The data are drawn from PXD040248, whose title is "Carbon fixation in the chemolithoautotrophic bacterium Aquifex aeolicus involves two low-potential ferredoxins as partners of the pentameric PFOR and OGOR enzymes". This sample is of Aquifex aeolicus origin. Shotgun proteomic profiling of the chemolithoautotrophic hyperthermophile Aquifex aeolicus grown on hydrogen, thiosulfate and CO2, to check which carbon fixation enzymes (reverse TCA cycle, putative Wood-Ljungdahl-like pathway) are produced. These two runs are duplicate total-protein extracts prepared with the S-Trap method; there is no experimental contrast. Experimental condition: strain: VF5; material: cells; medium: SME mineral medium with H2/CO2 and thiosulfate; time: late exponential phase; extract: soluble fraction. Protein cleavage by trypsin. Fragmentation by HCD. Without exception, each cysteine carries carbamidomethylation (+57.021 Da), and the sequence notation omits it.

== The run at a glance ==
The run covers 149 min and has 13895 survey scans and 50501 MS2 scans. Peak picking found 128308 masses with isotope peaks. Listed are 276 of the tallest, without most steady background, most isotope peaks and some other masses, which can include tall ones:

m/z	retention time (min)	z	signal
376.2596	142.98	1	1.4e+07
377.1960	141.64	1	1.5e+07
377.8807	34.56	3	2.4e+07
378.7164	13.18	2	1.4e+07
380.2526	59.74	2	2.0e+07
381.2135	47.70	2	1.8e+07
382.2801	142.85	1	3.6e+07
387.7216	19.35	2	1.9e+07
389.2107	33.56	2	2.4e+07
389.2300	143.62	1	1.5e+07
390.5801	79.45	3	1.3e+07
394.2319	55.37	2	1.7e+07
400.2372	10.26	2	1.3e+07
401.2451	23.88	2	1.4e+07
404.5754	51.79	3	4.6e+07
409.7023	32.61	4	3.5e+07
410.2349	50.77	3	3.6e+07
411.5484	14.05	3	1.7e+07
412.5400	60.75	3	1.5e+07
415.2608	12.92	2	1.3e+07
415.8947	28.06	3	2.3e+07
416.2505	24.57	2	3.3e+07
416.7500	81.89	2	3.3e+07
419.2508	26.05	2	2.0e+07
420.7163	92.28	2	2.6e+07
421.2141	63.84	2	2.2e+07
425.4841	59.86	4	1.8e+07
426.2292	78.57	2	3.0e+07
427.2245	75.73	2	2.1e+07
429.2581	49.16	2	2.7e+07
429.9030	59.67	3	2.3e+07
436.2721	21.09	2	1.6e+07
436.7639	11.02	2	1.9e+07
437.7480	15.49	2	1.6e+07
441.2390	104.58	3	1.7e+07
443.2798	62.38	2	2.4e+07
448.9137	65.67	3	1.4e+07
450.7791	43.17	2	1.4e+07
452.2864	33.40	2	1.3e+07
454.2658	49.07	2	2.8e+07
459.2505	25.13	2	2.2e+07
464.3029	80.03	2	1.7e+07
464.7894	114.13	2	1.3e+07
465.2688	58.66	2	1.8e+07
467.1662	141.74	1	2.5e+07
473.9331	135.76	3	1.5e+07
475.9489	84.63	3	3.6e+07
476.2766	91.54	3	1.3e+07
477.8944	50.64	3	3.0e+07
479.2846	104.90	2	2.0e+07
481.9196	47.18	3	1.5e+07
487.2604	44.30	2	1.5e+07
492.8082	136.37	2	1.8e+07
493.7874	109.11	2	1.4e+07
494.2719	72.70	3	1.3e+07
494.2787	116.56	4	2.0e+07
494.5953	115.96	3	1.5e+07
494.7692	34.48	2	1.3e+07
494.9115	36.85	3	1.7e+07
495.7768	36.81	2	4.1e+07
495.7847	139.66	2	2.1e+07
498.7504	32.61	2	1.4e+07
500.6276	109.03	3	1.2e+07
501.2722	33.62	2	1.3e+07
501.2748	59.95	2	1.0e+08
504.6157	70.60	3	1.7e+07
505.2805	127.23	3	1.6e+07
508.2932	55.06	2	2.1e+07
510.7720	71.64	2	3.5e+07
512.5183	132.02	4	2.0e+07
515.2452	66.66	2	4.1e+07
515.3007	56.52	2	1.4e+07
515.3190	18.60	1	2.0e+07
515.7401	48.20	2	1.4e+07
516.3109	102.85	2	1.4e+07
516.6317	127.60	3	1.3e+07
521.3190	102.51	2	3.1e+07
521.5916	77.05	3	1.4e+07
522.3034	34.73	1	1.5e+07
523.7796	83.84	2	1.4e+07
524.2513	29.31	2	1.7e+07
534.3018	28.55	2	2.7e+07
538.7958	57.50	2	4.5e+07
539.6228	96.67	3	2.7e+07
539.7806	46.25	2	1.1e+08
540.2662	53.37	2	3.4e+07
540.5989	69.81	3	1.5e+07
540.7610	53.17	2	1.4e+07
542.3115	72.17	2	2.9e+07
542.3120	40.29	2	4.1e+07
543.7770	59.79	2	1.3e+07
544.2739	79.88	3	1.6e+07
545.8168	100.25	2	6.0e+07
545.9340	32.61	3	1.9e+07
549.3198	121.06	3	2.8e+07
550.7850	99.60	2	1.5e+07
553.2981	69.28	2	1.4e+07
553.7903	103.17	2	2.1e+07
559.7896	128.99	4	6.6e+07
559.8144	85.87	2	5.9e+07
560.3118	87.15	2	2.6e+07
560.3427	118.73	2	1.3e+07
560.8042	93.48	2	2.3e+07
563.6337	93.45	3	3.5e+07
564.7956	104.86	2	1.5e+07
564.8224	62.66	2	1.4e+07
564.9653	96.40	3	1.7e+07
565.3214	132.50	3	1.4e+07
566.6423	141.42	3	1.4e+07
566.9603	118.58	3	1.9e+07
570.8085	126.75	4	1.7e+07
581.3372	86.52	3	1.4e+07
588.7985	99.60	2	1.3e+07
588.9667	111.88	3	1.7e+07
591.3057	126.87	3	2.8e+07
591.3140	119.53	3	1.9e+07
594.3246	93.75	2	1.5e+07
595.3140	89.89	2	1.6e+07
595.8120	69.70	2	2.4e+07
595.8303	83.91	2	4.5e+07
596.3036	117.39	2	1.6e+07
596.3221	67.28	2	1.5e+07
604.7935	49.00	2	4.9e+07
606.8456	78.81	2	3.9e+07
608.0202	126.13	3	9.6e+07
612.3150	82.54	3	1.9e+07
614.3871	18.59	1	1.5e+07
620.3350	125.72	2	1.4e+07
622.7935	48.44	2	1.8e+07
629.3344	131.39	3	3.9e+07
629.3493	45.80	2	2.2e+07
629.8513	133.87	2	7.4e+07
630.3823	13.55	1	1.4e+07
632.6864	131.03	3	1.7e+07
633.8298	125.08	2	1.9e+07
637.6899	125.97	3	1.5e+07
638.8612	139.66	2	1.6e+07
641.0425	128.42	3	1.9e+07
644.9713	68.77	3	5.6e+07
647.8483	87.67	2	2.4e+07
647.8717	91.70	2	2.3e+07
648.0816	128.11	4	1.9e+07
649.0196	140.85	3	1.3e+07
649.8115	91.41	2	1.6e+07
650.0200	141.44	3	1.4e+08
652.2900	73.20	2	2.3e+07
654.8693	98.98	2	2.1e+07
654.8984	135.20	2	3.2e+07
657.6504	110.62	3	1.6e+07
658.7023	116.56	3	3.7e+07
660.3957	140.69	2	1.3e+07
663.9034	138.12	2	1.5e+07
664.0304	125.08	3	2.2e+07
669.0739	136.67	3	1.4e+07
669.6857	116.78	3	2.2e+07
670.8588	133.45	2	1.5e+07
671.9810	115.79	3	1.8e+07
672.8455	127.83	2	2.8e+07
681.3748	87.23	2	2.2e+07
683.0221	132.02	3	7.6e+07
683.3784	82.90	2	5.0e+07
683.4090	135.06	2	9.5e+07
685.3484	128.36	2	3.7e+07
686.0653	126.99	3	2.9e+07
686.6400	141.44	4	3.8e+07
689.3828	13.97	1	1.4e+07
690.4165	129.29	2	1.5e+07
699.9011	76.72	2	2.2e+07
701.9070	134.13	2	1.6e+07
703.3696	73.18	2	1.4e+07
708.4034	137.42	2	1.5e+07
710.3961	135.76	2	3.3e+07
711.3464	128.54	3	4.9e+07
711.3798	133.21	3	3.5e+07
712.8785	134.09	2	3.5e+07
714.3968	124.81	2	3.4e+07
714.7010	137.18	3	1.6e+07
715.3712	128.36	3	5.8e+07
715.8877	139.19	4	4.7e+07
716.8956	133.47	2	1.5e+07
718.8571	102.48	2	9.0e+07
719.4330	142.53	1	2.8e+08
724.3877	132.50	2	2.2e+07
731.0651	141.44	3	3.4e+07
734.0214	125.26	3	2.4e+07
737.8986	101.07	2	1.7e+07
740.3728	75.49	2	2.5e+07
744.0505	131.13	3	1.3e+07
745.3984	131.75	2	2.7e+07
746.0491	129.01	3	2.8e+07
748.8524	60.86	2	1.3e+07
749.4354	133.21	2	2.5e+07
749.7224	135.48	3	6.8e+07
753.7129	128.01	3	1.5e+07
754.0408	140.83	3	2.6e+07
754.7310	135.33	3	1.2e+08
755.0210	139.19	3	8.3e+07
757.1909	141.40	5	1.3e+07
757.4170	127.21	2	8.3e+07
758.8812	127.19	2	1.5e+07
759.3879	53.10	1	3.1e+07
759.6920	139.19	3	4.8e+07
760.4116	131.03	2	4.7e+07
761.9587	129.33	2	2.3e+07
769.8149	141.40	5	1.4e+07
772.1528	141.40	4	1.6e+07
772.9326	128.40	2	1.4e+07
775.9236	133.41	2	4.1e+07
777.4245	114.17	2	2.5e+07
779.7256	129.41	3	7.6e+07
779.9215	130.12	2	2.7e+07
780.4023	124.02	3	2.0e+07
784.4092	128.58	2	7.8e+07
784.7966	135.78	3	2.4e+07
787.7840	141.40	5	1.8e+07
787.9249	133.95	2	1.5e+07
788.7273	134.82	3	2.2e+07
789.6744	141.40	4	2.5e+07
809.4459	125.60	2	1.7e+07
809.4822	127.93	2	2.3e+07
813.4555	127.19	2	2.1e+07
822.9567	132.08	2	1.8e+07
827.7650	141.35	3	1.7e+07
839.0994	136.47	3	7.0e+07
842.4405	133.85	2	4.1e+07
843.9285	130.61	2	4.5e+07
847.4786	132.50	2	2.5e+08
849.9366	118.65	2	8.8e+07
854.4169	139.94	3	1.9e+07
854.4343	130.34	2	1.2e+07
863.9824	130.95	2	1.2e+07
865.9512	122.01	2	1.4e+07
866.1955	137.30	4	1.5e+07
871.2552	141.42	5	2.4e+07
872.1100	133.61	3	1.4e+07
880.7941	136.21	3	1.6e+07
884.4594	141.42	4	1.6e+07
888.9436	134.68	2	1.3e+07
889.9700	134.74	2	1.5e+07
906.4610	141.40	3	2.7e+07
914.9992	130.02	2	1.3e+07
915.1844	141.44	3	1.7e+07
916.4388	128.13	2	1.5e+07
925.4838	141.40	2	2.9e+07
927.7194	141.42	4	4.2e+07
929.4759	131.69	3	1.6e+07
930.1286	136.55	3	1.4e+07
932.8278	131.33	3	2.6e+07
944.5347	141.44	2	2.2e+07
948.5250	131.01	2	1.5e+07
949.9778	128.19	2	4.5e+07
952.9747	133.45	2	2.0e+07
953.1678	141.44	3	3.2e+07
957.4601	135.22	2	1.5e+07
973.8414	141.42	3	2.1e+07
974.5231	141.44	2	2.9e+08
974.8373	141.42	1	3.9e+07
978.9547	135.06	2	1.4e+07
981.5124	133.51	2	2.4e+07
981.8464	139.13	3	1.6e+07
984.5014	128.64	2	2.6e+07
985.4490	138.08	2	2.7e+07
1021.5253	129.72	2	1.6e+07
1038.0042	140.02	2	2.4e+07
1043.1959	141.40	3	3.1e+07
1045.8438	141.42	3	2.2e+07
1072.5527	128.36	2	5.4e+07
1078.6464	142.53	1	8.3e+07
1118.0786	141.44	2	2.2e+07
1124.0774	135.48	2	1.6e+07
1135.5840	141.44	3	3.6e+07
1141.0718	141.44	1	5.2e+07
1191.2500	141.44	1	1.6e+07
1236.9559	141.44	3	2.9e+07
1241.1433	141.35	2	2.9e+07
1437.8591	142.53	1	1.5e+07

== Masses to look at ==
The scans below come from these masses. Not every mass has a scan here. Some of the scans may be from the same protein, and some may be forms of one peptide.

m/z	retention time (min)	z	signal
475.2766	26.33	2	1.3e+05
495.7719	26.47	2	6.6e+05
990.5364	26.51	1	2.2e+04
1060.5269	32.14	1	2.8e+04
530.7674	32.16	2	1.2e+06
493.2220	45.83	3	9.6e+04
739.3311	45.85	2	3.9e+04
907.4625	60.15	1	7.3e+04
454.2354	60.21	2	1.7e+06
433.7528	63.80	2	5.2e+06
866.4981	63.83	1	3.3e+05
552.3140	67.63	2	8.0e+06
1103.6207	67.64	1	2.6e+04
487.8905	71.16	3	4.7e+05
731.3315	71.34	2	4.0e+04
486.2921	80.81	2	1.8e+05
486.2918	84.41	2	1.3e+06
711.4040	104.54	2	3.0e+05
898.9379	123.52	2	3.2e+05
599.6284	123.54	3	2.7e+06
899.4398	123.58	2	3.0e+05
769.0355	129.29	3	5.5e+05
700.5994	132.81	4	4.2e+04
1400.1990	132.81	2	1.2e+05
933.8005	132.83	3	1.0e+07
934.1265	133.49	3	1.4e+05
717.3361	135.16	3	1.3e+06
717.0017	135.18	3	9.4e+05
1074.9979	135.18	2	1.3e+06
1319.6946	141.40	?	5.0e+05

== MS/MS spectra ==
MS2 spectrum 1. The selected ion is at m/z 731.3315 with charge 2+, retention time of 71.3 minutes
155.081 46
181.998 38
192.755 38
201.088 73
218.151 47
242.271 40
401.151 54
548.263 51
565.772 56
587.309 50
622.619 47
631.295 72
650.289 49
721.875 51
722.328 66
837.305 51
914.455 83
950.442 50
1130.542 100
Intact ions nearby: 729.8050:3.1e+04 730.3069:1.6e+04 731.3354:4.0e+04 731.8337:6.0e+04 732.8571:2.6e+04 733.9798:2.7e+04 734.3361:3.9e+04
Putative peptide: EAMSEEFKEYAK (90%)
Peak labels: 201.088 = b2, 218.151 = y2, 401.151 = b4-H2O, 565.772 = y9++, 631.295 = y10++, 722.328 = p-H2O++, 1130.542 = y9

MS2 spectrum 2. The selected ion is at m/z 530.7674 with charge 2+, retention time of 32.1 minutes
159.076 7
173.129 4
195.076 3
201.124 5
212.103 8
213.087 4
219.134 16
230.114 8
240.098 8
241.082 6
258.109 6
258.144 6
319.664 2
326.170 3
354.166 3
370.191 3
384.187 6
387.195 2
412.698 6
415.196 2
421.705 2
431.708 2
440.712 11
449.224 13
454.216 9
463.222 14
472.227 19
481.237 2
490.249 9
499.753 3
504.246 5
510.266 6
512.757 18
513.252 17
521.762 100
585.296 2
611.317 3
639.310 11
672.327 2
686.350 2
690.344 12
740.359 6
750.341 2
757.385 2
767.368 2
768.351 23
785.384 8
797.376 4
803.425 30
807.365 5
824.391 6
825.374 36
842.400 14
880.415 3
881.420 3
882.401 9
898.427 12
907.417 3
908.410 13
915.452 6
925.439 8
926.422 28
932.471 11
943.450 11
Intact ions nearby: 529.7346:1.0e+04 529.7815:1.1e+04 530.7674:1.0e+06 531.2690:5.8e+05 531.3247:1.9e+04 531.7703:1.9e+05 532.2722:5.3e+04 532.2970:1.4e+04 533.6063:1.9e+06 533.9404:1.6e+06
Putative peptide: QEIREEGTV (99%)
Peak labels: 159.076 = int GT, 201.124 = y2-H2O, 219.134 = y2, 230.114 = a2, 240.098 = b2-H2O, 241.082 = b2-NH3, 258.109 = b2, 258.144 = y3-H2O, 319.664 = b5-H2O++, 354.166 = b3-NH3, 384.187 = b6-H2O++, 412.698 = b7-H2O++, 415.196 = int REE, 421.705 = b7++, 463.222 = b8-H2O++, 472.227 = b8++, 510.266 = b4-NH3, 521.762 = p-H2O++, 639.310 = b5-NH3, 672.327 = y6-H2O, 690.344 = y6, 757.385 = a6, 767.368 = b6-H2O, 768.351 = b6-NH3, 785.384 = b6, 803.425 = y7, 824.391 = b7-H2O, 825.374 = b7-NH3, 842.400 = b7, 915.452 = a8, 925.439 = b8-H2O, 926.422 = b8-NH3, 932.471 = y8, 943.450 = b8

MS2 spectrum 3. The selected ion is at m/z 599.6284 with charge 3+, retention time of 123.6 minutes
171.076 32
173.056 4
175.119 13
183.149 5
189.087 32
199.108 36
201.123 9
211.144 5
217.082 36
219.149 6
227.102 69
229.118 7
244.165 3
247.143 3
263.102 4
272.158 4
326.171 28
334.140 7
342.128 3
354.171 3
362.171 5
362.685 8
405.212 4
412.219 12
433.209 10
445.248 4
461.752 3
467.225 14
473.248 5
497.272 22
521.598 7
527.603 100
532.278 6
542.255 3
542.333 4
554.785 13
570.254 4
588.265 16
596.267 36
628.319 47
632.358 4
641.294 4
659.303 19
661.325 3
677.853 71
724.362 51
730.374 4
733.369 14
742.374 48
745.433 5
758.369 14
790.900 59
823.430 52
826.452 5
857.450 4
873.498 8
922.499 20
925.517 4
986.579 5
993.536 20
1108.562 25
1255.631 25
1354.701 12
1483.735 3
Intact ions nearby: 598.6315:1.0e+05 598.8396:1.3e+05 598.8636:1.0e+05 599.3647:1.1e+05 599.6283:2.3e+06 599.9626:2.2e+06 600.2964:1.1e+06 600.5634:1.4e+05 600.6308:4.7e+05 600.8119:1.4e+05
Putative peptide: TDPEVFDAVVKEYER (99%)
Peak labels: 175.119 = y1, 189.087 = a2, 199.108 = int PE-CO, 201.123 = int EV-CO, 217.082 = b2, 219.149 = int VF-CO, 227.102 = int PE, 229.118 = int EV, 247.143 = int VF, 263.102 = int FD, 326.171 = int PEV, 334.140 = int FDA, 342.128 = int DPE, 354.171 = y5-NH3++, 362.171 = int VFD, 362.685 = y5++, 412.219 = y6++, 433.209 = int VFDA, 461.752 = y7++, 467.225 = y3, 497.272 = y8++, 527.603 = y13+++, 554.785 = y9++, 588.265 = int PEVFD, 596.267 = y4, 628.319 = y10++, 659.303 = int PEVFDA, 677.853 = y11++, 724.362 = y5, 733.369 = y12-H2O++, 742.374 = y12++, 790.900 = y13++, 823.430 = y6, 922.499 = y7, 993.536 = y8, 1108.562 = y9, 1255.631 = y10, 1354.701 = y11, 1483.735 = y12

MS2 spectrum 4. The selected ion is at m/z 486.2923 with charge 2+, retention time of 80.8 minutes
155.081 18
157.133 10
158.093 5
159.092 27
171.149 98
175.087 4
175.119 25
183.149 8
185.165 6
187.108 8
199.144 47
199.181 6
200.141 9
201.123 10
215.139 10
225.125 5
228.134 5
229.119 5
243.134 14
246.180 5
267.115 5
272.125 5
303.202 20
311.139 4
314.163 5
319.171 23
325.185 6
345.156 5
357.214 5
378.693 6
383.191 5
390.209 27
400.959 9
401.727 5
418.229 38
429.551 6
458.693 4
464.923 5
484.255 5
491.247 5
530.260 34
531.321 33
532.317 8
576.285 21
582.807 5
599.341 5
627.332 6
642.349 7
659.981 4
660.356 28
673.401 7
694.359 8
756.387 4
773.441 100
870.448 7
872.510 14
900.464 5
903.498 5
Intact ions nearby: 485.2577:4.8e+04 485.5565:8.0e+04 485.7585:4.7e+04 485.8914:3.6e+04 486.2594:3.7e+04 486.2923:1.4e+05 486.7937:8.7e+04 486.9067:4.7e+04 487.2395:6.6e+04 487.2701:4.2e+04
Putative peptide: VVLELDGVK (99%)
Peak labels: 171.149 = a2, 199.144 = b2, 201.123 = int LD-CO, 215.139 = int LE-CO, 225.125 = int LE-H2O, 229.119 = int LD, 243.134 = int LE, 246.180 = y2, 272.125 = int DGV, 303.202 = y3, 418.229 = y4, 642.349 = y6-H2O, 660.356 = y6, 773.441 = y7, 872.510 = y8

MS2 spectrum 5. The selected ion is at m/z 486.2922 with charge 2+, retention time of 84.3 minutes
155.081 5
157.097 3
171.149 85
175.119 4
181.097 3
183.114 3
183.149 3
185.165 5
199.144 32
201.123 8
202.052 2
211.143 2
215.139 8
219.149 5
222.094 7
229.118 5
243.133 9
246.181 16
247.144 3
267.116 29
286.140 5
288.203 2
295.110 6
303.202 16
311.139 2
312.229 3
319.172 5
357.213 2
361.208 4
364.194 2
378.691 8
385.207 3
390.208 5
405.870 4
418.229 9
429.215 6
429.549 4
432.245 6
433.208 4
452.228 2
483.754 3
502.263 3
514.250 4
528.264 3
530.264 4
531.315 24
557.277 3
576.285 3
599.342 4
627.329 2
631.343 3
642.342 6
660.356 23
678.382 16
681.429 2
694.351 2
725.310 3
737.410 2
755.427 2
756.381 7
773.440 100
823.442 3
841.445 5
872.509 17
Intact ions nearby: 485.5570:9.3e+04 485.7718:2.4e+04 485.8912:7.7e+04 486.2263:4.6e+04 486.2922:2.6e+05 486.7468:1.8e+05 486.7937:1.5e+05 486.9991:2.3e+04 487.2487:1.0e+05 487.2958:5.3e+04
Same precursor as scan 4, but 4 min later. Recurring here: scan 4's b2, y2, y3, y4, y6, y7 and y8.
Putative peptide: VVLELDGVK (99%)
Peak labels: 157.097 = int GV, 171.149 = a2, 199.144 = b2, 201.123 = int LD-CO, 215.139 = int LE-CO, 229.118 = int LD, 243.133 = int LE, 246.181 = y2, 286.140 = int LDG, 303.202 = y3, 312.229 = b3, 385.207 = int LDGV, 418.229 = y4, 531.315 = y5, 642.342 = y6-H2O, 660.356 = y6, 755.427 = y7-H2O, 773.440 = y7, 872.509 = y8
Likely also present: MYFVADVK [z=2] - 295.110 = b2, 361.208 = y3, 432.245 = y4, 678.382 = y6, 841.445 = y7

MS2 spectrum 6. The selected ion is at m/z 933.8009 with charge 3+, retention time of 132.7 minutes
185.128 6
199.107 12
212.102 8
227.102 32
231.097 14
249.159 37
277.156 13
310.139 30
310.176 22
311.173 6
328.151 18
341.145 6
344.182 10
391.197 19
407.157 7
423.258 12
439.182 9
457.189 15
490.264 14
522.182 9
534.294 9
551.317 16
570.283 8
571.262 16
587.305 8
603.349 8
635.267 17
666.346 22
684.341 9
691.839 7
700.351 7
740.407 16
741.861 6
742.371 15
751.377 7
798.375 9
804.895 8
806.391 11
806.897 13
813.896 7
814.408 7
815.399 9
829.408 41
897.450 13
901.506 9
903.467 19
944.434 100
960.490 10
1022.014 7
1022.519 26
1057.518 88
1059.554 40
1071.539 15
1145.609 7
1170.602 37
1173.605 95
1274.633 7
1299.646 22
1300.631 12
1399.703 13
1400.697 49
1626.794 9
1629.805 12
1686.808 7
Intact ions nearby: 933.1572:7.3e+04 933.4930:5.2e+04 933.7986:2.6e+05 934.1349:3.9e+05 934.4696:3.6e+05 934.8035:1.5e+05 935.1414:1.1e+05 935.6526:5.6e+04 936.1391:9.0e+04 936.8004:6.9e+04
Putative peptide: LYNVIHYGVNPETELIDYDQLYK (99%)
Peak labels: 199.107 = int PE-CO, 212.102 = int NP, 227.102 = int PE, 231.097 = int ET, 249.159 = a2, 277.156 = b2, 310.139 = int PET-H2O, 310.176 = y2, 311.173 = int VNP, 328.151 = int PET, 341.145 = int NPE, 344.182 = int TEL, 391.197 = b3, 407.157 = int YDQ, 423.258 = y3, 457.189 = int PETE, 490.264 = b4, 522.182 = int DYDQ, 534.294 = y4-NH3, 551.317 = y4, 587.305 = b10++, 603.349 = b5, 666.346 = y5, 691.839 = b12-NH3++, 700.351 = b12++, 740.407 = b6, 742.371 = b13-NH3++, 804.895 = y13-H2O++, 806.391 = b14-H2O++, 806.897 = b14-H2O++ iso1, 813.896 = y13++, 815.399 = b14++, 829.408 = y6, 903.467 = b7, 944.434 = y7, 960.490 = b8, 1057.518 = y8, 1059.554 = b9, 1145.609 = a10, 1170.602 = y9, 1173.605 = b10, 1299.646 = y10, 1399.703 = b12, 1400.697 = y11, 1626.794 = y13, 1629.805 = b14

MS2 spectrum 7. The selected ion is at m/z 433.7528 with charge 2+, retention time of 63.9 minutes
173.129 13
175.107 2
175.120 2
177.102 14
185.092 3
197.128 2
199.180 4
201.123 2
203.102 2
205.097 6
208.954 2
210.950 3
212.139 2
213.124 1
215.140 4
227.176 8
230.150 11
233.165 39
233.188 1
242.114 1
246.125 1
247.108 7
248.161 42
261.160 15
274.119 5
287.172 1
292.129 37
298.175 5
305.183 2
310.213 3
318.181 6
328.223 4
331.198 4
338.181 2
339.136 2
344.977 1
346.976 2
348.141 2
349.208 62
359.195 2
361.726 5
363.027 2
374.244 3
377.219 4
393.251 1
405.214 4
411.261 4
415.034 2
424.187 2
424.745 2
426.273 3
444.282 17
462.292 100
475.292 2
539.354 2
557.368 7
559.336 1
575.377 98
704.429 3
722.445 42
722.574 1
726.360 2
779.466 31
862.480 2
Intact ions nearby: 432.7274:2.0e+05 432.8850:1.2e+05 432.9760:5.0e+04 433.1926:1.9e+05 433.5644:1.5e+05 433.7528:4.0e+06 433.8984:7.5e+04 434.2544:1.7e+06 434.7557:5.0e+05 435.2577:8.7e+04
Putative peptide: SGFILTTK (99%)
Peak labels: 175.107 = int TT-CO, 177.102 = int GF-CO, 185.092 = int TT-H2O, 197.128 = int LT-H2O, 199.180 = int IL-CO, 203.102 = int TT, 205.097 = int GF, 215.140 = int LT, 227.176 = int IL, 230.150 = y2-H2O, 233.165 = int FI-CO, 248.161 = y2, 261.160 = int FI, 274.119 = b3-H2O, 292.129 = b3, 310.213 = int ILT-H2O, 318.181 = int GFI, 328.223 = int ILT, 331.198 = y3-H2O, 349.208 = y3, 361.726 = y6++, 374.244 = int FIL, 377.219 = a4, 405.214 = b4, 424.745 = p-H2O++, 444.282 = y4-H2O, 462.292 = y4, 475.292 = int FILT, 557.368 = y5-H2O, 575.377 = y5, 704.429 = y6-H2O, 722.445 = y6, 779.466 = y7

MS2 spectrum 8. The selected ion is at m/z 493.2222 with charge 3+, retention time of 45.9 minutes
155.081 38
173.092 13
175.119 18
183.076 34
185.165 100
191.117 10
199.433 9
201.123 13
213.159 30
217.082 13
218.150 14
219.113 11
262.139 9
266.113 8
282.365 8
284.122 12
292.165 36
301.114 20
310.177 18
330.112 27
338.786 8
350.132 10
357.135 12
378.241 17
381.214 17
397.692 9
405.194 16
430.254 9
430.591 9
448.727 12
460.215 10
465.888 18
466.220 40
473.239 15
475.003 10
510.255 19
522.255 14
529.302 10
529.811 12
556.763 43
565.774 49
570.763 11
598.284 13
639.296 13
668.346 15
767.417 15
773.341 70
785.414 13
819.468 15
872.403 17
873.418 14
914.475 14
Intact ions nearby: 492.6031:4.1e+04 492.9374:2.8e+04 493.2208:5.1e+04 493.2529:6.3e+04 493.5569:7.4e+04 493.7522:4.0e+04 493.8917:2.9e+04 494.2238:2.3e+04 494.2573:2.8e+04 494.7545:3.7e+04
Relative to scan 1, this peptide measures about 16.00 Da heavier. Recurring here: scan 1's y2 and y9++. Moved by the same mass, divided by the ion's charge: scan 1's y10++ to 639.296.
Putative peptide: EAM[+15.9949]SEEFKEYAK (99%)
Peak labels: 173.092 = a2, 183.076 = b2-H2O, 201.123 = y2-NH3, 218.150 = y2, 284.122 = b3-CH4SO, 330.112 = b3-H2O, 381.214 = y3, 448.727 = y7-H2O++, 510.255 = y4, 522.255 = y8++, 556.763 = y9-H2O++, 565.774 = y9++, 639.296 = y10++, 767.417 = y6-H2O, 785.414 = y6, 914.475 = y7

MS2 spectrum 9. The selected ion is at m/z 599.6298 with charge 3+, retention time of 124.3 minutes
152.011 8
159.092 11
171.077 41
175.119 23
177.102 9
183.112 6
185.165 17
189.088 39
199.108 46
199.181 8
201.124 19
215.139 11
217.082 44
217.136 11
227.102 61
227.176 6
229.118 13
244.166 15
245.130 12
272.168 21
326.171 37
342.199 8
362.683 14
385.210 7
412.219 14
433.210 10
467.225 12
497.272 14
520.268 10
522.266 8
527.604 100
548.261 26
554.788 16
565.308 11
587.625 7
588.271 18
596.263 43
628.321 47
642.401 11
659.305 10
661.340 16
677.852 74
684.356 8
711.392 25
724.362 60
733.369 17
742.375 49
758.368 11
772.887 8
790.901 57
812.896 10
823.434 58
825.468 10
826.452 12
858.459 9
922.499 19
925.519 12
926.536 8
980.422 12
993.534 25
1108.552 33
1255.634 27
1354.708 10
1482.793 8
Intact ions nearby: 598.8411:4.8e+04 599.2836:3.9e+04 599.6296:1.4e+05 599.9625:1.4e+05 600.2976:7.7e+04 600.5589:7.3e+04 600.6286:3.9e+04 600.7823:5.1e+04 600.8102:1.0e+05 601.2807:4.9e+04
The same precursor as scan 3. The peaks in common include that scan's y9++, y10, y10++, y11, y11++, y12++, y13++ and y13+++.
Putative peptide: TDPEVFDAVVKEYER (99%)
Peak labels: 175.119 = y1, 189.088 = a2, 199.108 = int PE-CO, 201.124 = int EV-CO, 217.082 = b2, 227.102 = int PE, 229.118 = int EV, 326.171 = int PEV, 362.683 = y5++, 385.210 = int DAVV, 412.219 = y6++, 433.210 = int VFDA, 467.225 = y3, 497.272 = y8++, 527.604 = y13+++, 554.788 = y9++, 596.263 = y4, 628.321 = y10++, 659.305 = int PEVFDA, 677.852 = y11++, 724.362 = y5, 733.369 = y12-H2O++, 742.375 = y12++, 790.901 = y13++, 823.434 = y6, 922.499 = y7, 993.534 = y8, 1108.552 = y9, 1255.634 = y10, 1354.708 = y11

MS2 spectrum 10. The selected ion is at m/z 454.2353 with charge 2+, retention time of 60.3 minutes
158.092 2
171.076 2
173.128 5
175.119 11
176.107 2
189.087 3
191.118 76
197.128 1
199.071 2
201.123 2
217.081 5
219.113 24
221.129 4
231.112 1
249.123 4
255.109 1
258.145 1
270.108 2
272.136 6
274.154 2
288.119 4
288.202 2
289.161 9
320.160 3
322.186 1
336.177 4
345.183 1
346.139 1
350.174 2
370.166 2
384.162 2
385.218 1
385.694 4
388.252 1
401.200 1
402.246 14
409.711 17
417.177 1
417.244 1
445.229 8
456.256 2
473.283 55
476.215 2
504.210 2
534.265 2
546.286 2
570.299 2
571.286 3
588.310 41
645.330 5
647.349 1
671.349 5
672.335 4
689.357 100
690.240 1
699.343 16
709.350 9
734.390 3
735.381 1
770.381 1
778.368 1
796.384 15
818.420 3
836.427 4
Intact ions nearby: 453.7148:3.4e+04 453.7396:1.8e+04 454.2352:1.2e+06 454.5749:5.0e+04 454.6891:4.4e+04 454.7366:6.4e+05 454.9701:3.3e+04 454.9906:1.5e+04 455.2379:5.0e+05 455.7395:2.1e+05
Putative peptide: AFTDALNR (99%)
Peak labels: 158.092 = y1-NH3, 175.119 = y1, 189.087 = int TD-CO, 191.118 = a2, 199.071 = int TD-H2O, 217.081 = int TD, 219.113 = b2, 221.129 = int FT-CO, 231.112 = int FT-H2O, 249.123 = int FT, 270.108 = int TDA-H2O, 272.136 = y2-NH3, 288.119 = int TDA, 289.161 = y2, 320.160 = b3, 336.177 = y6-H2O++, 345.183 = y6++, 385.218 = y3-NH3, 401.200 = int TDAL, 402.246 = y3, 409.711 = y7-H2O++, 417.177 = b4-H2O, 445.229 = p-H2O++, 456.256 = y4-NH3, 473.283 = y4, 570.299 = y5-H2O, 571.286 = y5-NH3, 588.310 = y5, 671.349 = y6-H2O, 672.335 = y6-NH3, 689.357 = y6, 818.420 = y7-H2O, 836.427 = y7

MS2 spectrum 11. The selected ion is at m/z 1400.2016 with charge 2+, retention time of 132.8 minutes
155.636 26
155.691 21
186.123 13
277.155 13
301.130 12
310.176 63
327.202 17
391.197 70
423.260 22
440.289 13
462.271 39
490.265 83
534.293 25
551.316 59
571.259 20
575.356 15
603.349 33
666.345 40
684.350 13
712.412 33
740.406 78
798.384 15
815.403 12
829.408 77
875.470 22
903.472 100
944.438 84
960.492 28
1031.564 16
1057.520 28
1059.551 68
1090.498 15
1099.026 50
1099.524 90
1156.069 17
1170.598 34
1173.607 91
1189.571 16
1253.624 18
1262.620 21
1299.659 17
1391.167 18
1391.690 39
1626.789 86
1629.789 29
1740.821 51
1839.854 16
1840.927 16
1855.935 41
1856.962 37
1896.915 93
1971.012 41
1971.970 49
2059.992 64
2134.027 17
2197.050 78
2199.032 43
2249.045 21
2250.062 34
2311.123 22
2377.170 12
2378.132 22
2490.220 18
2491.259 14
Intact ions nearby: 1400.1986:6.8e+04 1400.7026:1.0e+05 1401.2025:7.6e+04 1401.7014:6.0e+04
Same neutral mass as scan 6, at another charge and at about the same time. Shared peaks include that scan's y4, y5, y6, y7, y8, y9, y10 and y13.
Putative peptide: LYNVIHYGVNPETELIDYDQLYK (99%)
Peak labels: 277.155 = b2, 301.130 = int HY, 310.176 = y2, 327.202 = int NVI, 391.197 = b3, 423.260 = y3, 462.271 = a4, 490.265 = b4, 534.293 = y4-NH3, 551.316 = y4, 575.356 = a5, 603.349 = b5, 666.345 = y5, 712.412 = a6, 740.406 = b6, 815.403 = b14++, 829.408 = y6, 903.472 = b7, 944.438 = y7, 960.492 = b8, 1031.564 = a9, 1057.520 = y8, 1059.551 = b9, 1090.498 = y18-NH3++, 1099.026 = y18++, 1099.524 = y18++ iso1, 1170.598 = y9, 1173.607 = b10, 1253.624 = b11-NH3, 1299.659 = y10, 1391.690 = p-NH3++, 1626.789 = y13, 1629.789 = b14, 1740.821 = y14, 1855.935 = b16, 1896.915 = y16, 1971.012 = b17, 2059.992 = y17, 2134.027 = b18, 2197.050 = y18, 2249.045 = b19, 2250.062 = b19 iso1, 2490.220 = b21

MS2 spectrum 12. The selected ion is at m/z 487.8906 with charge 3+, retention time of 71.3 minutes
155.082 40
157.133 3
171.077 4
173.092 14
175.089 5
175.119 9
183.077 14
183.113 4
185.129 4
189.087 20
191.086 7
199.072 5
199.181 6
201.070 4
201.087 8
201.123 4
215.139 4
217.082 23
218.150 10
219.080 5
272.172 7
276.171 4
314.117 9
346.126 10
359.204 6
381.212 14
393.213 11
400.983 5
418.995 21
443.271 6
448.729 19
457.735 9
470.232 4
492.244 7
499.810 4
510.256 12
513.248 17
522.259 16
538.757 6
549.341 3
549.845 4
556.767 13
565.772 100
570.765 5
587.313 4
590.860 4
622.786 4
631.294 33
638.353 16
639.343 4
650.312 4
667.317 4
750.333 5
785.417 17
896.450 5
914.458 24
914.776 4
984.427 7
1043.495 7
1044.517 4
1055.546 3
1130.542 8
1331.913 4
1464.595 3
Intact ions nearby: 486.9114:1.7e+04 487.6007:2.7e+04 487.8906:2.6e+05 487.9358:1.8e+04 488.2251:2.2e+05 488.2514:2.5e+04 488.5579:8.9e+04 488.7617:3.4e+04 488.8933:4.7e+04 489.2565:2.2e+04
Same neutral mass as scan 1, at another charge and at about the same time. The peaks in common include that scan's b2, y2, y9, y9++ and y10++.
Putative peptide: EAMSEEFKEYAK (99%)
Peak labels: 173.092 = a2, 183.077 = b2-H2O, 189.087 = int SE-CO, 191.086 = int MS-CO, 199.072 = int SE-H2O, 201.070 = int MS-H2O, 201.087 = b2, 201.123 = y2-NH3, 217.082 = int SE, 218.150 = y2, 219.080 = int MS, 276.171 = int FK, 314.117 = b3-H2O, 346.126 = int SEE, 381.212 = y3, 393.213 = y6++, 448.729 = y7-H2O++, 457.735 = y7++, 492.244 = y4-H2O, 510.256 = y4, 513.248 = y8-H2O++, 522.259 = y8++, 556.767 = y9-H2O++, 565.772 = y9++, 622.786 = y10-NH3++, 631.294 = y10++, 638.353 = y5, 785.417 = y6, 896.450 = y7-H2O, 914.458 = y7, 1043.495 = y8, 1130.542 = y9

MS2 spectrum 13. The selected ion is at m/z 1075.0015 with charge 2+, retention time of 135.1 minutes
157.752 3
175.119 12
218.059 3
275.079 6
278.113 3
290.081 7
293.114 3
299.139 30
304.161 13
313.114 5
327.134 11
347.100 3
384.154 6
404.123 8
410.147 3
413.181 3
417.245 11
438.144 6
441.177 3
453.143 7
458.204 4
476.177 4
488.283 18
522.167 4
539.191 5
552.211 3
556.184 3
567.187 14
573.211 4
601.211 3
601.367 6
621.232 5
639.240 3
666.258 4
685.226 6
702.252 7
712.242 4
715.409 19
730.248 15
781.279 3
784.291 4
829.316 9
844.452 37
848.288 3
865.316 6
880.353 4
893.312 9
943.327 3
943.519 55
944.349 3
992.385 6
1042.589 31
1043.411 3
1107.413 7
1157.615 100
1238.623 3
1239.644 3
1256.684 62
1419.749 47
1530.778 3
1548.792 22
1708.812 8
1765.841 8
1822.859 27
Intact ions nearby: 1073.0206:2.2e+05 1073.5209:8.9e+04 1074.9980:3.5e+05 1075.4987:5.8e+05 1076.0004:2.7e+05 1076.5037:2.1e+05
Putative peptide: YYGGCEYVDVVENLAIER (99%)
Peak labels: 175.119 = y1, 218.059 = int GC, 275.079 = int GGC, 278.113 = int YGG, 290.081 = int CE, 293.114 = int EY, 299.139 = a2, 304.161 = y2, 327.134 = b2, 347.100 = int GCE, 384.154 = b3, 404.123 = int GGCE, 413.181 = a4, 417.245 = y3, 438.144 = int YGGC, 441.177 = b4, 453.143 = int CEY, 488.283 = y4, 552.211 = int CEYV, 573.211 = a5, 601.211 = b5, 601.367 = y5, 702.252 = a6, 712.242 = b6-H2O, 715.409 = y6, 730.248 = b6, 844.452 = y7, 865.316 = a7, 893.312 = b7, 943.519 = y8, 992.385 = b8, 1042.589 = y9, 1107.413 = b9, 1157.615 = y10, 1256.684 = y11, 1419.749 = y12, 1530.778 = y13-H2O, 1548.792 = y13, 1708.812 = y14, 1765.841 = y15, 1822.859 = y16

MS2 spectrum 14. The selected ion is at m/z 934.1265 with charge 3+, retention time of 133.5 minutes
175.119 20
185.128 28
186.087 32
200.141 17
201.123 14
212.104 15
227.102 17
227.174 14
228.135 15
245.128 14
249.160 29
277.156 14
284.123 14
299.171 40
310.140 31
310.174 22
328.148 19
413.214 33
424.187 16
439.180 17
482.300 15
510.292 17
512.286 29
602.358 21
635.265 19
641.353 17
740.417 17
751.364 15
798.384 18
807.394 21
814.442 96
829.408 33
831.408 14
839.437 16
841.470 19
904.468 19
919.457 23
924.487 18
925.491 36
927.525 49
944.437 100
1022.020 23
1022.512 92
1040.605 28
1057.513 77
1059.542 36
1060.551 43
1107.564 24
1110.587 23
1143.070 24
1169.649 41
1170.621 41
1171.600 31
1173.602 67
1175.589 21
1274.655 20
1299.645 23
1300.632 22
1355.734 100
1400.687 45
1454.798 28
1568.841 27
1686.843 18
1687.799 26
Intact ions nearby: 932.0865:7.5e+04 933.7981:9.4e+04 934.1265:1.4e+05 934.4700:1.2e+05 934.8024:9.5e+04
Against scan 11, this peptide measures about 0.97 Da heavier. The peaks in common include that scan's b2, y2, y6, y7, y8, y9 and y10.
Putative peptide: LYN[+0.9840]VIHYGVNPETELIDYDQLYK (65%)
Peak labels: 249.160 = a2, 277.156 = b2, 310.140 = int PET-H2O, 310.174 = y2, 328.148 = int PET, 751.364 = b13++, 829.408 = y6, 904.468 = b7, 944.437 = y7, 1057.513 = y8, 1060.551 = b9, 1170.621 = y9, 1299.645 = y10, 1400.687 = b12

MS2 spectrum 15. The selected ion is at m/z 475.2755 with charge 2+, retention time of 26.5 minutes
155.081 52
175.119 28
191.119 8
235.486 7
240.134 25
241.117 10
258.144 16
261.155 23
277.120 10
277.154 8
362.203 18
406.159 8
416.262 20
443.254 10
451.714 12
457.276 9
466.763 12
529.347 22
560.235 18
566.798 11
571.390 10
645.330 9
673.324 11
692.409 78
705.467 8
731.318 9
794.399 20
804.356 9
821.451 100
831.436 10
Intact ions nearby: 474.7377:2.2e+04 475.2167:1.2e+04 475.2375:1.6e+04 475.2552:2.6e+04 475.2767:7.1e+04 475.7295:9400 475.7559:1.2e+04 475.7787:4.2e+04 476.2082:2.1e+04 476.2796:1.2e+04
Putative peptide: KEYIIQR (99%)
Peak labels: 175.119 = y1, 240.134 = b2-H2O, 241.117 = b2-NH3, 258.144 = b2, 277.154 = int YI, 416.262 = y3, 466.763 = p-NH3++, 529.347 = y4, 692.409 = y5, 821.451 = y6

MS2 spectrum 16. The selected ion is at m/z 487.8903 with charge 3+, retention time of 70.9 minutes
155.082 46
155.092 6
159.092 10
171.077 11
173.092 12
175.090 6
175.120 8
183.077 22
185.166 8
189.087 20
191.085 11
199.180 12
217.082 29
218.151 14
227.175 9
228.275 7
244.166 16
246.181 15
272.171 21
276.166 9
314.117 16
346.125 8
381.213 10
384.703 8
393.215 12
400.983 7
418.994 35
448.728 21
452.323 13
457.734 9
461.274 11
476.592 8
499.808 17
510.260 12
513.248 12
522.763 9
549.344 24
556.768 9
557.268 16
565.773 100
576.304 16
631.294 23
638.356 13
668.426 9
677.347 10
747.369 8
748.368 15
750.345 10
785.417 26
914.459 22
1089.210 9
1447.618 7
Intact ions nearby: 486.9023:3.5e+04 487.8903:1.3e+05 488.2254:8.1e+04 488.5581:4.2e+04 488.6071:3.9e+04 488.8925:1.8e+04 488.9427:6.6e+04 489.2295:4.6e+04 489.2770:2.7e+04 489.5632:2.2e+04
Same neutral mass as scan 1, in a different charge state and at about the same time. The peaks in common include that scan's y2, y9++ and y10++.
Putative peptide: EAMSEEFKEYAK (99%)
Peak labels: 173.092 = a2, 183.077 = b2-H2O, 189.087 = int SE-CO, 217.082 = int SE, 218.151 = y2, 314.117 = b3-H2O, 346.125 = int SEE, 381.213 = y3, 384.703 = y6-NH3++, 393.215 = y6++, 448.728 = y7-H2O++, 457.734 = y7++, 510.260 = y4, 513.248 = y8-H2O++, 556.768 = y9-H2O++, 557.268 = y9-NH3++, 565.773 = y9++, 631.294 = y10++, 638.356 = y5, 785.417 = y6, 914.459 = y7
Likely also present: KPILFSTTDGVGTK [z=3] - 452.323 = b4, 461.274 = y5, 576.304 = y6, 677.347 = y7

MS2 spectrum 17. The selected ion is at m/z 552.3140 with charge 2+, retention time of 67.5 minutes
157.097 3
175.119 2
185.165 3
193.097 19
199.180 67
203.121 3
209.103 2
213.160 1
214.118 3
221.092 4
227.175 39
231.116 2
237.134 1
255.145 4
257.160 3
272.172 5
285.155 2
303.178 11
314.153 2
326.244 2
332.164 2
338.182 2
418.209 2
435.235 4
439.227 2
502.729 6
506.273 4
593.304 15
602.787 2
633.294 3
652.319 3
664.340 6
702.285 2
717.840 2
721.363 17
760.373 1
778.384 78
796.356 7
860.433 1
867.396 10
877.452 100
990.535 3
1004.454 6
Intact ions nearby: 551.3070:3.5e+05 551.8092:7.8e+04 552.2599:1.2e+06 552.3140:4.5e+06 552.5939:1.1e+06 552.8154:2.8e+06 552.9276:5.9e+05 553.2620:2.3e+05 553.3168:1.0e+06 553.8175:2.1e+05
Putative peptide: LIVGGASAYPR (99%)
Peak labels: 157.097 = int VG, 175.119 = y1, 185.165 = int IV-CO, 199.180 = a2, 213.160 = int IV, 214.118 = int VGG, 227.175 = b2, 255.145 = y2-NH3, 272.172 = y2, 285.155 = int VGGA, 326.244 = b3, 418.209 = y3-NH3, 435.235 = y3, 439.227 = y9++, 506.273 = y4, 593.304 = y5, 664.340 = y6, 721.363 = y7, 760.373 = y8-H2O, 778.384 = y8, 860.433 = y9-NH3, 877.452 = y9, 990.535 = y10
Likely also present: GYMVTVHAYTNDQR [z=3] - 221.092 = b2, 303.178 = y2, 633.294 = y5, 796.356 = y6, 867.396 = y7, 1004.454 = y8

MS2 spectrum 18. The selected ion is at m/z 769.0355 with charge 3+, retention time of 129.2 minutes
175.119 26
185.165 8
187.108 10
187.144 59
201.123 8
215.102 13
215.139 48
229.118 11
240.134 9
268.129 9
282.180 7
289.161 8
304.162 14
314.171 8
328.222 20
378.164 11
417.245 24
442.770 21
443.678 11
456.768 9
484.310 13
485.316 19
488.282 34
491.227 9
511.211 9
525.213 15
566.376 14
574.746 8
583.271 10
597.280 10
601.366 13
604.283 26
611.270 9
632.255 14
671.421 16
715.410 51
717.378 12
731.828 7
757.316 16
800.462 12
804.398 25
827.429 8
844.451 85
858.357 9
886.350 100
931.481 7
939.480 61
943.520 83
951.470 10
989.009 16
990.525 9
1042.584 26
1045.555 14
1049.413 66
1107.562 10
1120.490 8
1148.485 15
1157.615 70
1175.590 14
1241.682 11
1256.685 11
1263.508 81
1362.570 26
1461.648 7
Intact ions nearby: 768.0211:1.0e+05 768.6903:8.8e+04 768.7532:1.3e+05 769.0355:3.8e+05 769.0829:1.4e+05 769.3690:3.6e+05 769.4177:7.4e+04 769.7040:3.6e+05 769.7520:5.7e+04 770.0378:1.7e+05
Relative to scan 13, the neutral mass is about 156.10 Da heavier. Shared peaks include scan 13's y4, y5, y6, y7, y8, y9, y10 and y11. Moved by the same mass: scan 13's b4 to 597.280 (b5 here), b6 to 886.350 (b7 here), b7 to 1049.413 (b8 here), b8 to 1148.485 (b9 here), b9 to 1263.508 (b10 here).
Putative peptide: RYYGGCEYVDVVENLAIER (99%)
Peak labels: 175.119 = y1, 187.108 = int VD-CO, 201.123 = int VE-CO, 215.102 = int VD, 229.118 = int VE, 304.162 = y2, 314.171 = int VDV, 378.164 = int YVD, 417.245 = y3, 443.678 = b7++, 488.282 = y4, 525.213 = b8++, 574.746 = b9++, 597.280 = b5, 601.366 = y5, 632.255 = b10++, 715.410 = y6, 827.429 = y7-NH3, 844.451 = y7, 858.357 = a7, 886.350 = b7, 943.520 = y8, 1042.584 = y9, 1049.413 = b8, 1120.490 = a9, 1148.485 = b9, 1157.615 = y10, 1256.685 = y11, 1263.508 = b10, 1362.570 = b11, 1461.648 = b12
Likely also present: TIIVPMDHGVSSGPIEGIVNIR [z=3] - 215.139 = b2, 328.222 = b3, 671.421 = y6, 800.462 = y7, 1241.682 = y12

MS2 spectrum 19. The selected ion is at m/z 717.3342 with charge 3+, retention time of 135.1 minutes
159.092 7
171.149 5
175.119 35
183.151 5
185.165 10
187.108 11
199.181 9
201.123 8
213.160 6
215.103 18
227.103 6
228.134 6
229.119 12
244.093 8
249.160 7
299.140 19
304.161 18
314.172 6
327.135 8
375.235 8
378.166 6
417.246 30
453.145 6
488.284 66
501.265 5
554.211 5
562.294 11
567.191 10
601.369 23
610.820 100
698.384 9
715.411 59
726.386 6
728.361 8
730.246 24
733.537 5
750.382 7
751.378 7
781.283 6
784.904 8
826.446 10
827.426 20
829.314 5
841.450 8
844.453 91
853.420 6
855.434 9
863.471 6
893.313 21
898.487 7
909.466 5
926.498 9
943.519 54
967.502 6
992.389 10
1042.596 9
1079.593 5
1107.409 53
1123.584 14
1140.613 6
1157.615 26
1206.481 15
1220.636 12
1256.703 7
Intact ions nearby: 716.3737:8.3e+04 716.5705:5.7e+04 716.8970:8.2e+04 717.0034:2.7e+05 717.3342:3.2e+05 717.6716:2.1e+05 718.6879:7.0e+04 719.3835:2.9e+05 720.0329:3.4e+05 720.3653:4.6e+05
Putative peptide: YYGGCEYVDVVENLAIER selected as M+1 (99%)
Peak labels: 175.119 = y1, 187.108 = int VD-CO, 201.123 = int VE-CO, 215.103 = int VD, 228.134 = int NL, 229.119 = int VE, 244.093 = int EN, 299.140 = a2, 304.161 = y2, 314.172 = int VDV, 327.135 = b2, 378.166 = int YVD, 417.246 = y3, 453.145 = int CEY, 488.284 = y4, 601.369 = y5, 698.384 = y6-NH3, 715.411 = y6, 730.246 = b6, 826.446 = y7-H2O, 827.426 = y7-NH3, 844.453 = y7, 893.313 = b7, 926.498 = y8-NH3, 943.519 = y8, 992.389 = b8, 1042.596 = y9, 1107.409 = b9, 1157.615 = y10, 1206.481 = b10, 1256.703 = y11

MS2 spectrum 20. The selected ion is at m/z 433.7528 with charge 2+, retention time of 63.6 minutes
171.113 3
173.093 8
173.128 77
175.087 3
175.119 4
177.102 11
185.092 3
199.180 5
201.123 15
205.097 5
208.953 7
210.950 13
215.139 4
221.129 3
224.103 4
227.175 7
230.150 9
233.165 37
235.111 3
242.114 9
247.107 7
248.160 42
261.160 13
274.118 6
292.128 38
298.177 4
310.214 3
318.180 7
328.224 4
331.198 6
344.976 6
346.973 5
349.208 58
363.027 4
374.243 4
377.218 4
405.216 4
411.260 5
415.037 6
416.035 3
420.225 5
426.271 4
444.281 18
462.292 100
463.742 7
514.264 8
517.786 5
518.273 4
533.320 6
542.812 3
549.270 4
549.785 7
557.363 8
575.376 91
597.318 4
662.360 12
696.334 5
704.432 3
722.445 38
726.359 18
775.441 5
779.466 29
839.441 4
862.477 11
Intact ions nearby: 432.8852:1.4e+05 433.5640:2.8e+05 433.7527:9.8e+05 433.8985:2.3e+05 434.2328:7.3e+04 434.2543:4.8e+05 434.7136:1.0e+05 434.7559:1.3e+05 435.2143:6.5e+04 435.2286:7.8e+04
The same precursor as scan 7 and at about the same time. Recurring here: scan 7's b3, b4, y2, y3, y4, y5, y6 and y7.
Putative peptide: SGFILTTK (99%)
Peak labels: 177.102 = int GF-CO, 199.180 = int IL-CO, 205.097 = int GF, 215.139 = int LT, 227.175 = int IL, 230.150 = y2-H2O, 233.165 = int FI-CO, 248.160 = y2, 261.160 = int FI, 274.118 = b3-H2O, 292.128 = b3, 310.214 = int ILT-H2O, 318.180 = int GFI, 328.224 = int ILT, 331.198 = y3-H2O, 349.208 = y3, 374.243 = int FIL, 377.218 = a4, 405.216 = b4, 444.281 = y4-H2O, 462.292 = y4, 557.363 = y5-H2O, 575.376 = y5, 704.432 = y6-H2O, 722.445 = y6, 779.466 = y7

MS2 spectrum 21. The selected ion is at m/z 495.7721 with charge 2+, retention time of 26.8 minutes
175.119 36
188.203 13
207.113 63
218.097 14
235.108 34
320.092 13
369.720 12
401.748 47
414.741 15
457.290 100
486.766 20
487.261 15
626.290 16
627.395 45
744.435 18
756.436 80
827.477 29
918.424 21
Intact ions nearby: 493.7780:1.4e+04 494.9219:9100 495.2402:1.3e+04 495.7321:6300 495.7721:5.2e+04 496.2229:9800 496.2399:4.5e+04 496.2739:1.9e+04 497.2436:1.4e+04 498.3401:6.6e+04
Putative peptide: YAEGLPGKR (99%)
Peak labels: 175.119 = y1, 207.113 = a2, 235.108 = b2, 369.720 = y7-H2O++, 457.290 = y4, 486.766 = p-H2O++, 487.261 = p-NH3++, 627.395 = y6, 756.436 = y7, 827.477 = y8

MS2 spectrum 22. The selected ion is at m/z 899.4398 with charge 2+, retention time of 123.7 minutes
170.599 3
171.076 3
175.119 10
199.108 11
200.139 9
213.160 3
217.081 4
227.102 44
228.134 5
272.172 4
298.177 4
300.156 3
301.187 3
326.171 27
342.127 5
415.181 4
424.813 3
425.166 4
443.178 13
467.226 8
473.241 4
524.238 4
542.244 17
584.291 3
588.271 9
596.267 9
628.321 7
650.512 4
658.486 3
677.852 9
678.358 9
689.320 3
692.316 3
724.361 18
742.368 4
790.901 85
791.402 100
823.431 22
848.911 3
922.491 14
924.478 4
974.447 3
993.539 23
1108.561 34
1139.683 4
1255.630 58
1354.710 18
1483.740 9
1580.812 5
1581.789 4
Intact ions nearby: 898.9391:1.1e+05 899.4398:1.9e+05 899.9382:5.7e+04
Putative peptide: TDPEVFDAVVKEYER selected as M+1 (99%)
Peak labels: 175.119 = y1, 199.108 = int PE-CO, 217.081 = b2, 227.102 = int PE, 326.171 = int PEV, 342.127 = int DPE, 415.181 = a4, 425.166 = b4-H2O, 443.178 = b4, 467.226 = y3, 473.241 = int PEVF, 524.238 = b5-H2O, 542.244 = b5, 596.267 = y4, 628.321 = y10++, 677.852 = y11++, 678.358 = y11++ iso1, 689.320 = b6, 724.361 = y5, 742.368 = y12++, 790.901 = y13++, 791.402 = y13++ iso1, 823.431 = y6, 922.491 = y7, 974.447 = b9, 993.539 = y8, 1108.561 = y9, 1255.630 = y10, 1354.710 = y11, 1483.740 = y12

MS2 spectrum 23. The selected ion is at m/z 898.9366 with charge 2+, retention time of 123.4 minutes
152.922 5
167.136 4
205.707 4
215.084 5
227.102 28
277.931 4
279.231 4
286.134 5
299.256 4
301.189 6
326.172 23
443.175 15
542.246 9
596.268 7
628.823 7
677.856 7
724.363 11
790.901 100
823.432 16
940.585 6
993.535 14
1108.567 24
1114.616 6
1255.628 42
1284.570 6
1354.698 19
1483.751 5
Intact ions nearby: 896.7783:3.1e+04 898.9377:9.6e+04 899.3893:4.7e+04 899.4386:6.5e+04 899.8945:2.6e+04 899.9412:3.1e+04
The same neutral mass as scan 3, in a different charge state and at about the same time. Recurring here: that scan's y6, y8, y9, y10, y11, y11++, y12 and y13++.
Putative peptide: TDPEVFDAVVKEYER (99%)
Peak labels: 227.102 = int PE, 326.172 = int PEV, 443.175 = b4, 542.246 = b5, 596.268 = y4, 677.856 = y11++, 724.363 = y5, 790.901 = y13++, 823.432 = y6, 993.535 = y8, 1108.567 = y9, 1255.628 = y10, 1354.698 = y11, 1483.751 = y12

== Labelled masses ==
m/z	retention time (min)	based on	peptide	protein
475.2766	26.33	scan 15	KEYIIQR	leuA
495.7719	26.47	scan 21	YAEGLPGKR	glyA
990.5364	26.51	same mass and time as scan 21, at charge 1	YAEGLPGKR	glyA
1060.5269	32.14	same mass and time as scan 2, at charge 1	QEIREEGTV	leuA
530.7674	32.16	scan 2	QEIREEGTV	leuA
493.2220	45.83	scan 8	EAM[+15.9949]SEEFKEYAK	glyA
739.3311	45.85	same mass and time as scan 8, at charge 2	EAM[+15.9949]SEEFKEYAK	glyA
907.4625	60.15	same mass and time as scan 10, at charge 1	AFTDALNR	leuA
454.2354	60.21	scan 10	AFTDALNR	leuA
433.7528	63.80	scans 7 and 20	SGFILTTK	glyA
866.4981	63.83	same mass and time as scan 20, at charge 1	SGFILTTK	glyA
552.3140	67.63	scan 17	LIVGGASAYPR	glyA
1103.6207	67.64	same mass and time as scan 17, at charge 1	LIVGGASAYPR	glyA
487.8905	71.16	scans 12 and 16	EAMSEEFKEYAK	glyA
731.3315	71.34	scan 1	EAMSEEFKEYAK	glyA
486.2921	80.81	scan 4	VVLELDGVK	leuA
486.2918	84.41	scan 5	VVLELDGVK	leuA
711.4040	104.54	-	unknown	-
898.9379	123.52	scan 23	TDPEVFDAVVKEYER	glyA
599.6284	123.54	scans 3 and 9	TDPEVFDAVVKEYER	glyA
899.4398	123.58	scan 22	TDPEVFDAVVKEYER selected as M+1	glyA
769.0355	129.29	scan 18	RYYGGCEYVDVVENLAIER	glyA
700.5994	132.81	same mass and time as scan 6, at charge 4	LYNVIHYGVNPETELIDYDQLYK	glyA
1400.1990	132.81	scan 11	LYNVIHYGVNPETELIDYDQLYK	glyA
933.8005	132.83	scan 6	LYNVIHYGVNPETELIDYDQLYK	glyA
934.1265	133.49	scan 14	LYN[+0.9840]VIHYGVNPETELIDYDQLYK (uncertain)	glyA, if the peptide is right
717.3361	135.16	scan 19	YYGGCEYVDVVENLAIER selected as M+1	glyA
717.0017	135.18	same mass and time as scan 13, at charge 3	YYGGCEYVDVVENLAIER	glyA
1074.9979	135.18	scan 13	YYGGCEYVDVVENLAIER	glyA
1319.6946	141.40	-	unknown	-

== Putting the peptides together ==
- Scans 1, 3, 6, 7, 8, 9, 11, 12, 13, 16, 17, 18, 19, 20, 21, 22 and 23: 8 peptides of Serine hydroxymethyltransferase (glyA, O66776). These scans cover residues 7-21, 51-77, 135-157, 166-176, 233-240 and 272-283 of its 428 residues. Scan 14 may belong here too.
- Scans 2, 4, 5, 10 and 15: 4 peptides of 2-isopropylmalate synthase (leuA, O67862). These scans cover residues 468-476, 493-500 and 505-520 of its 520 residues.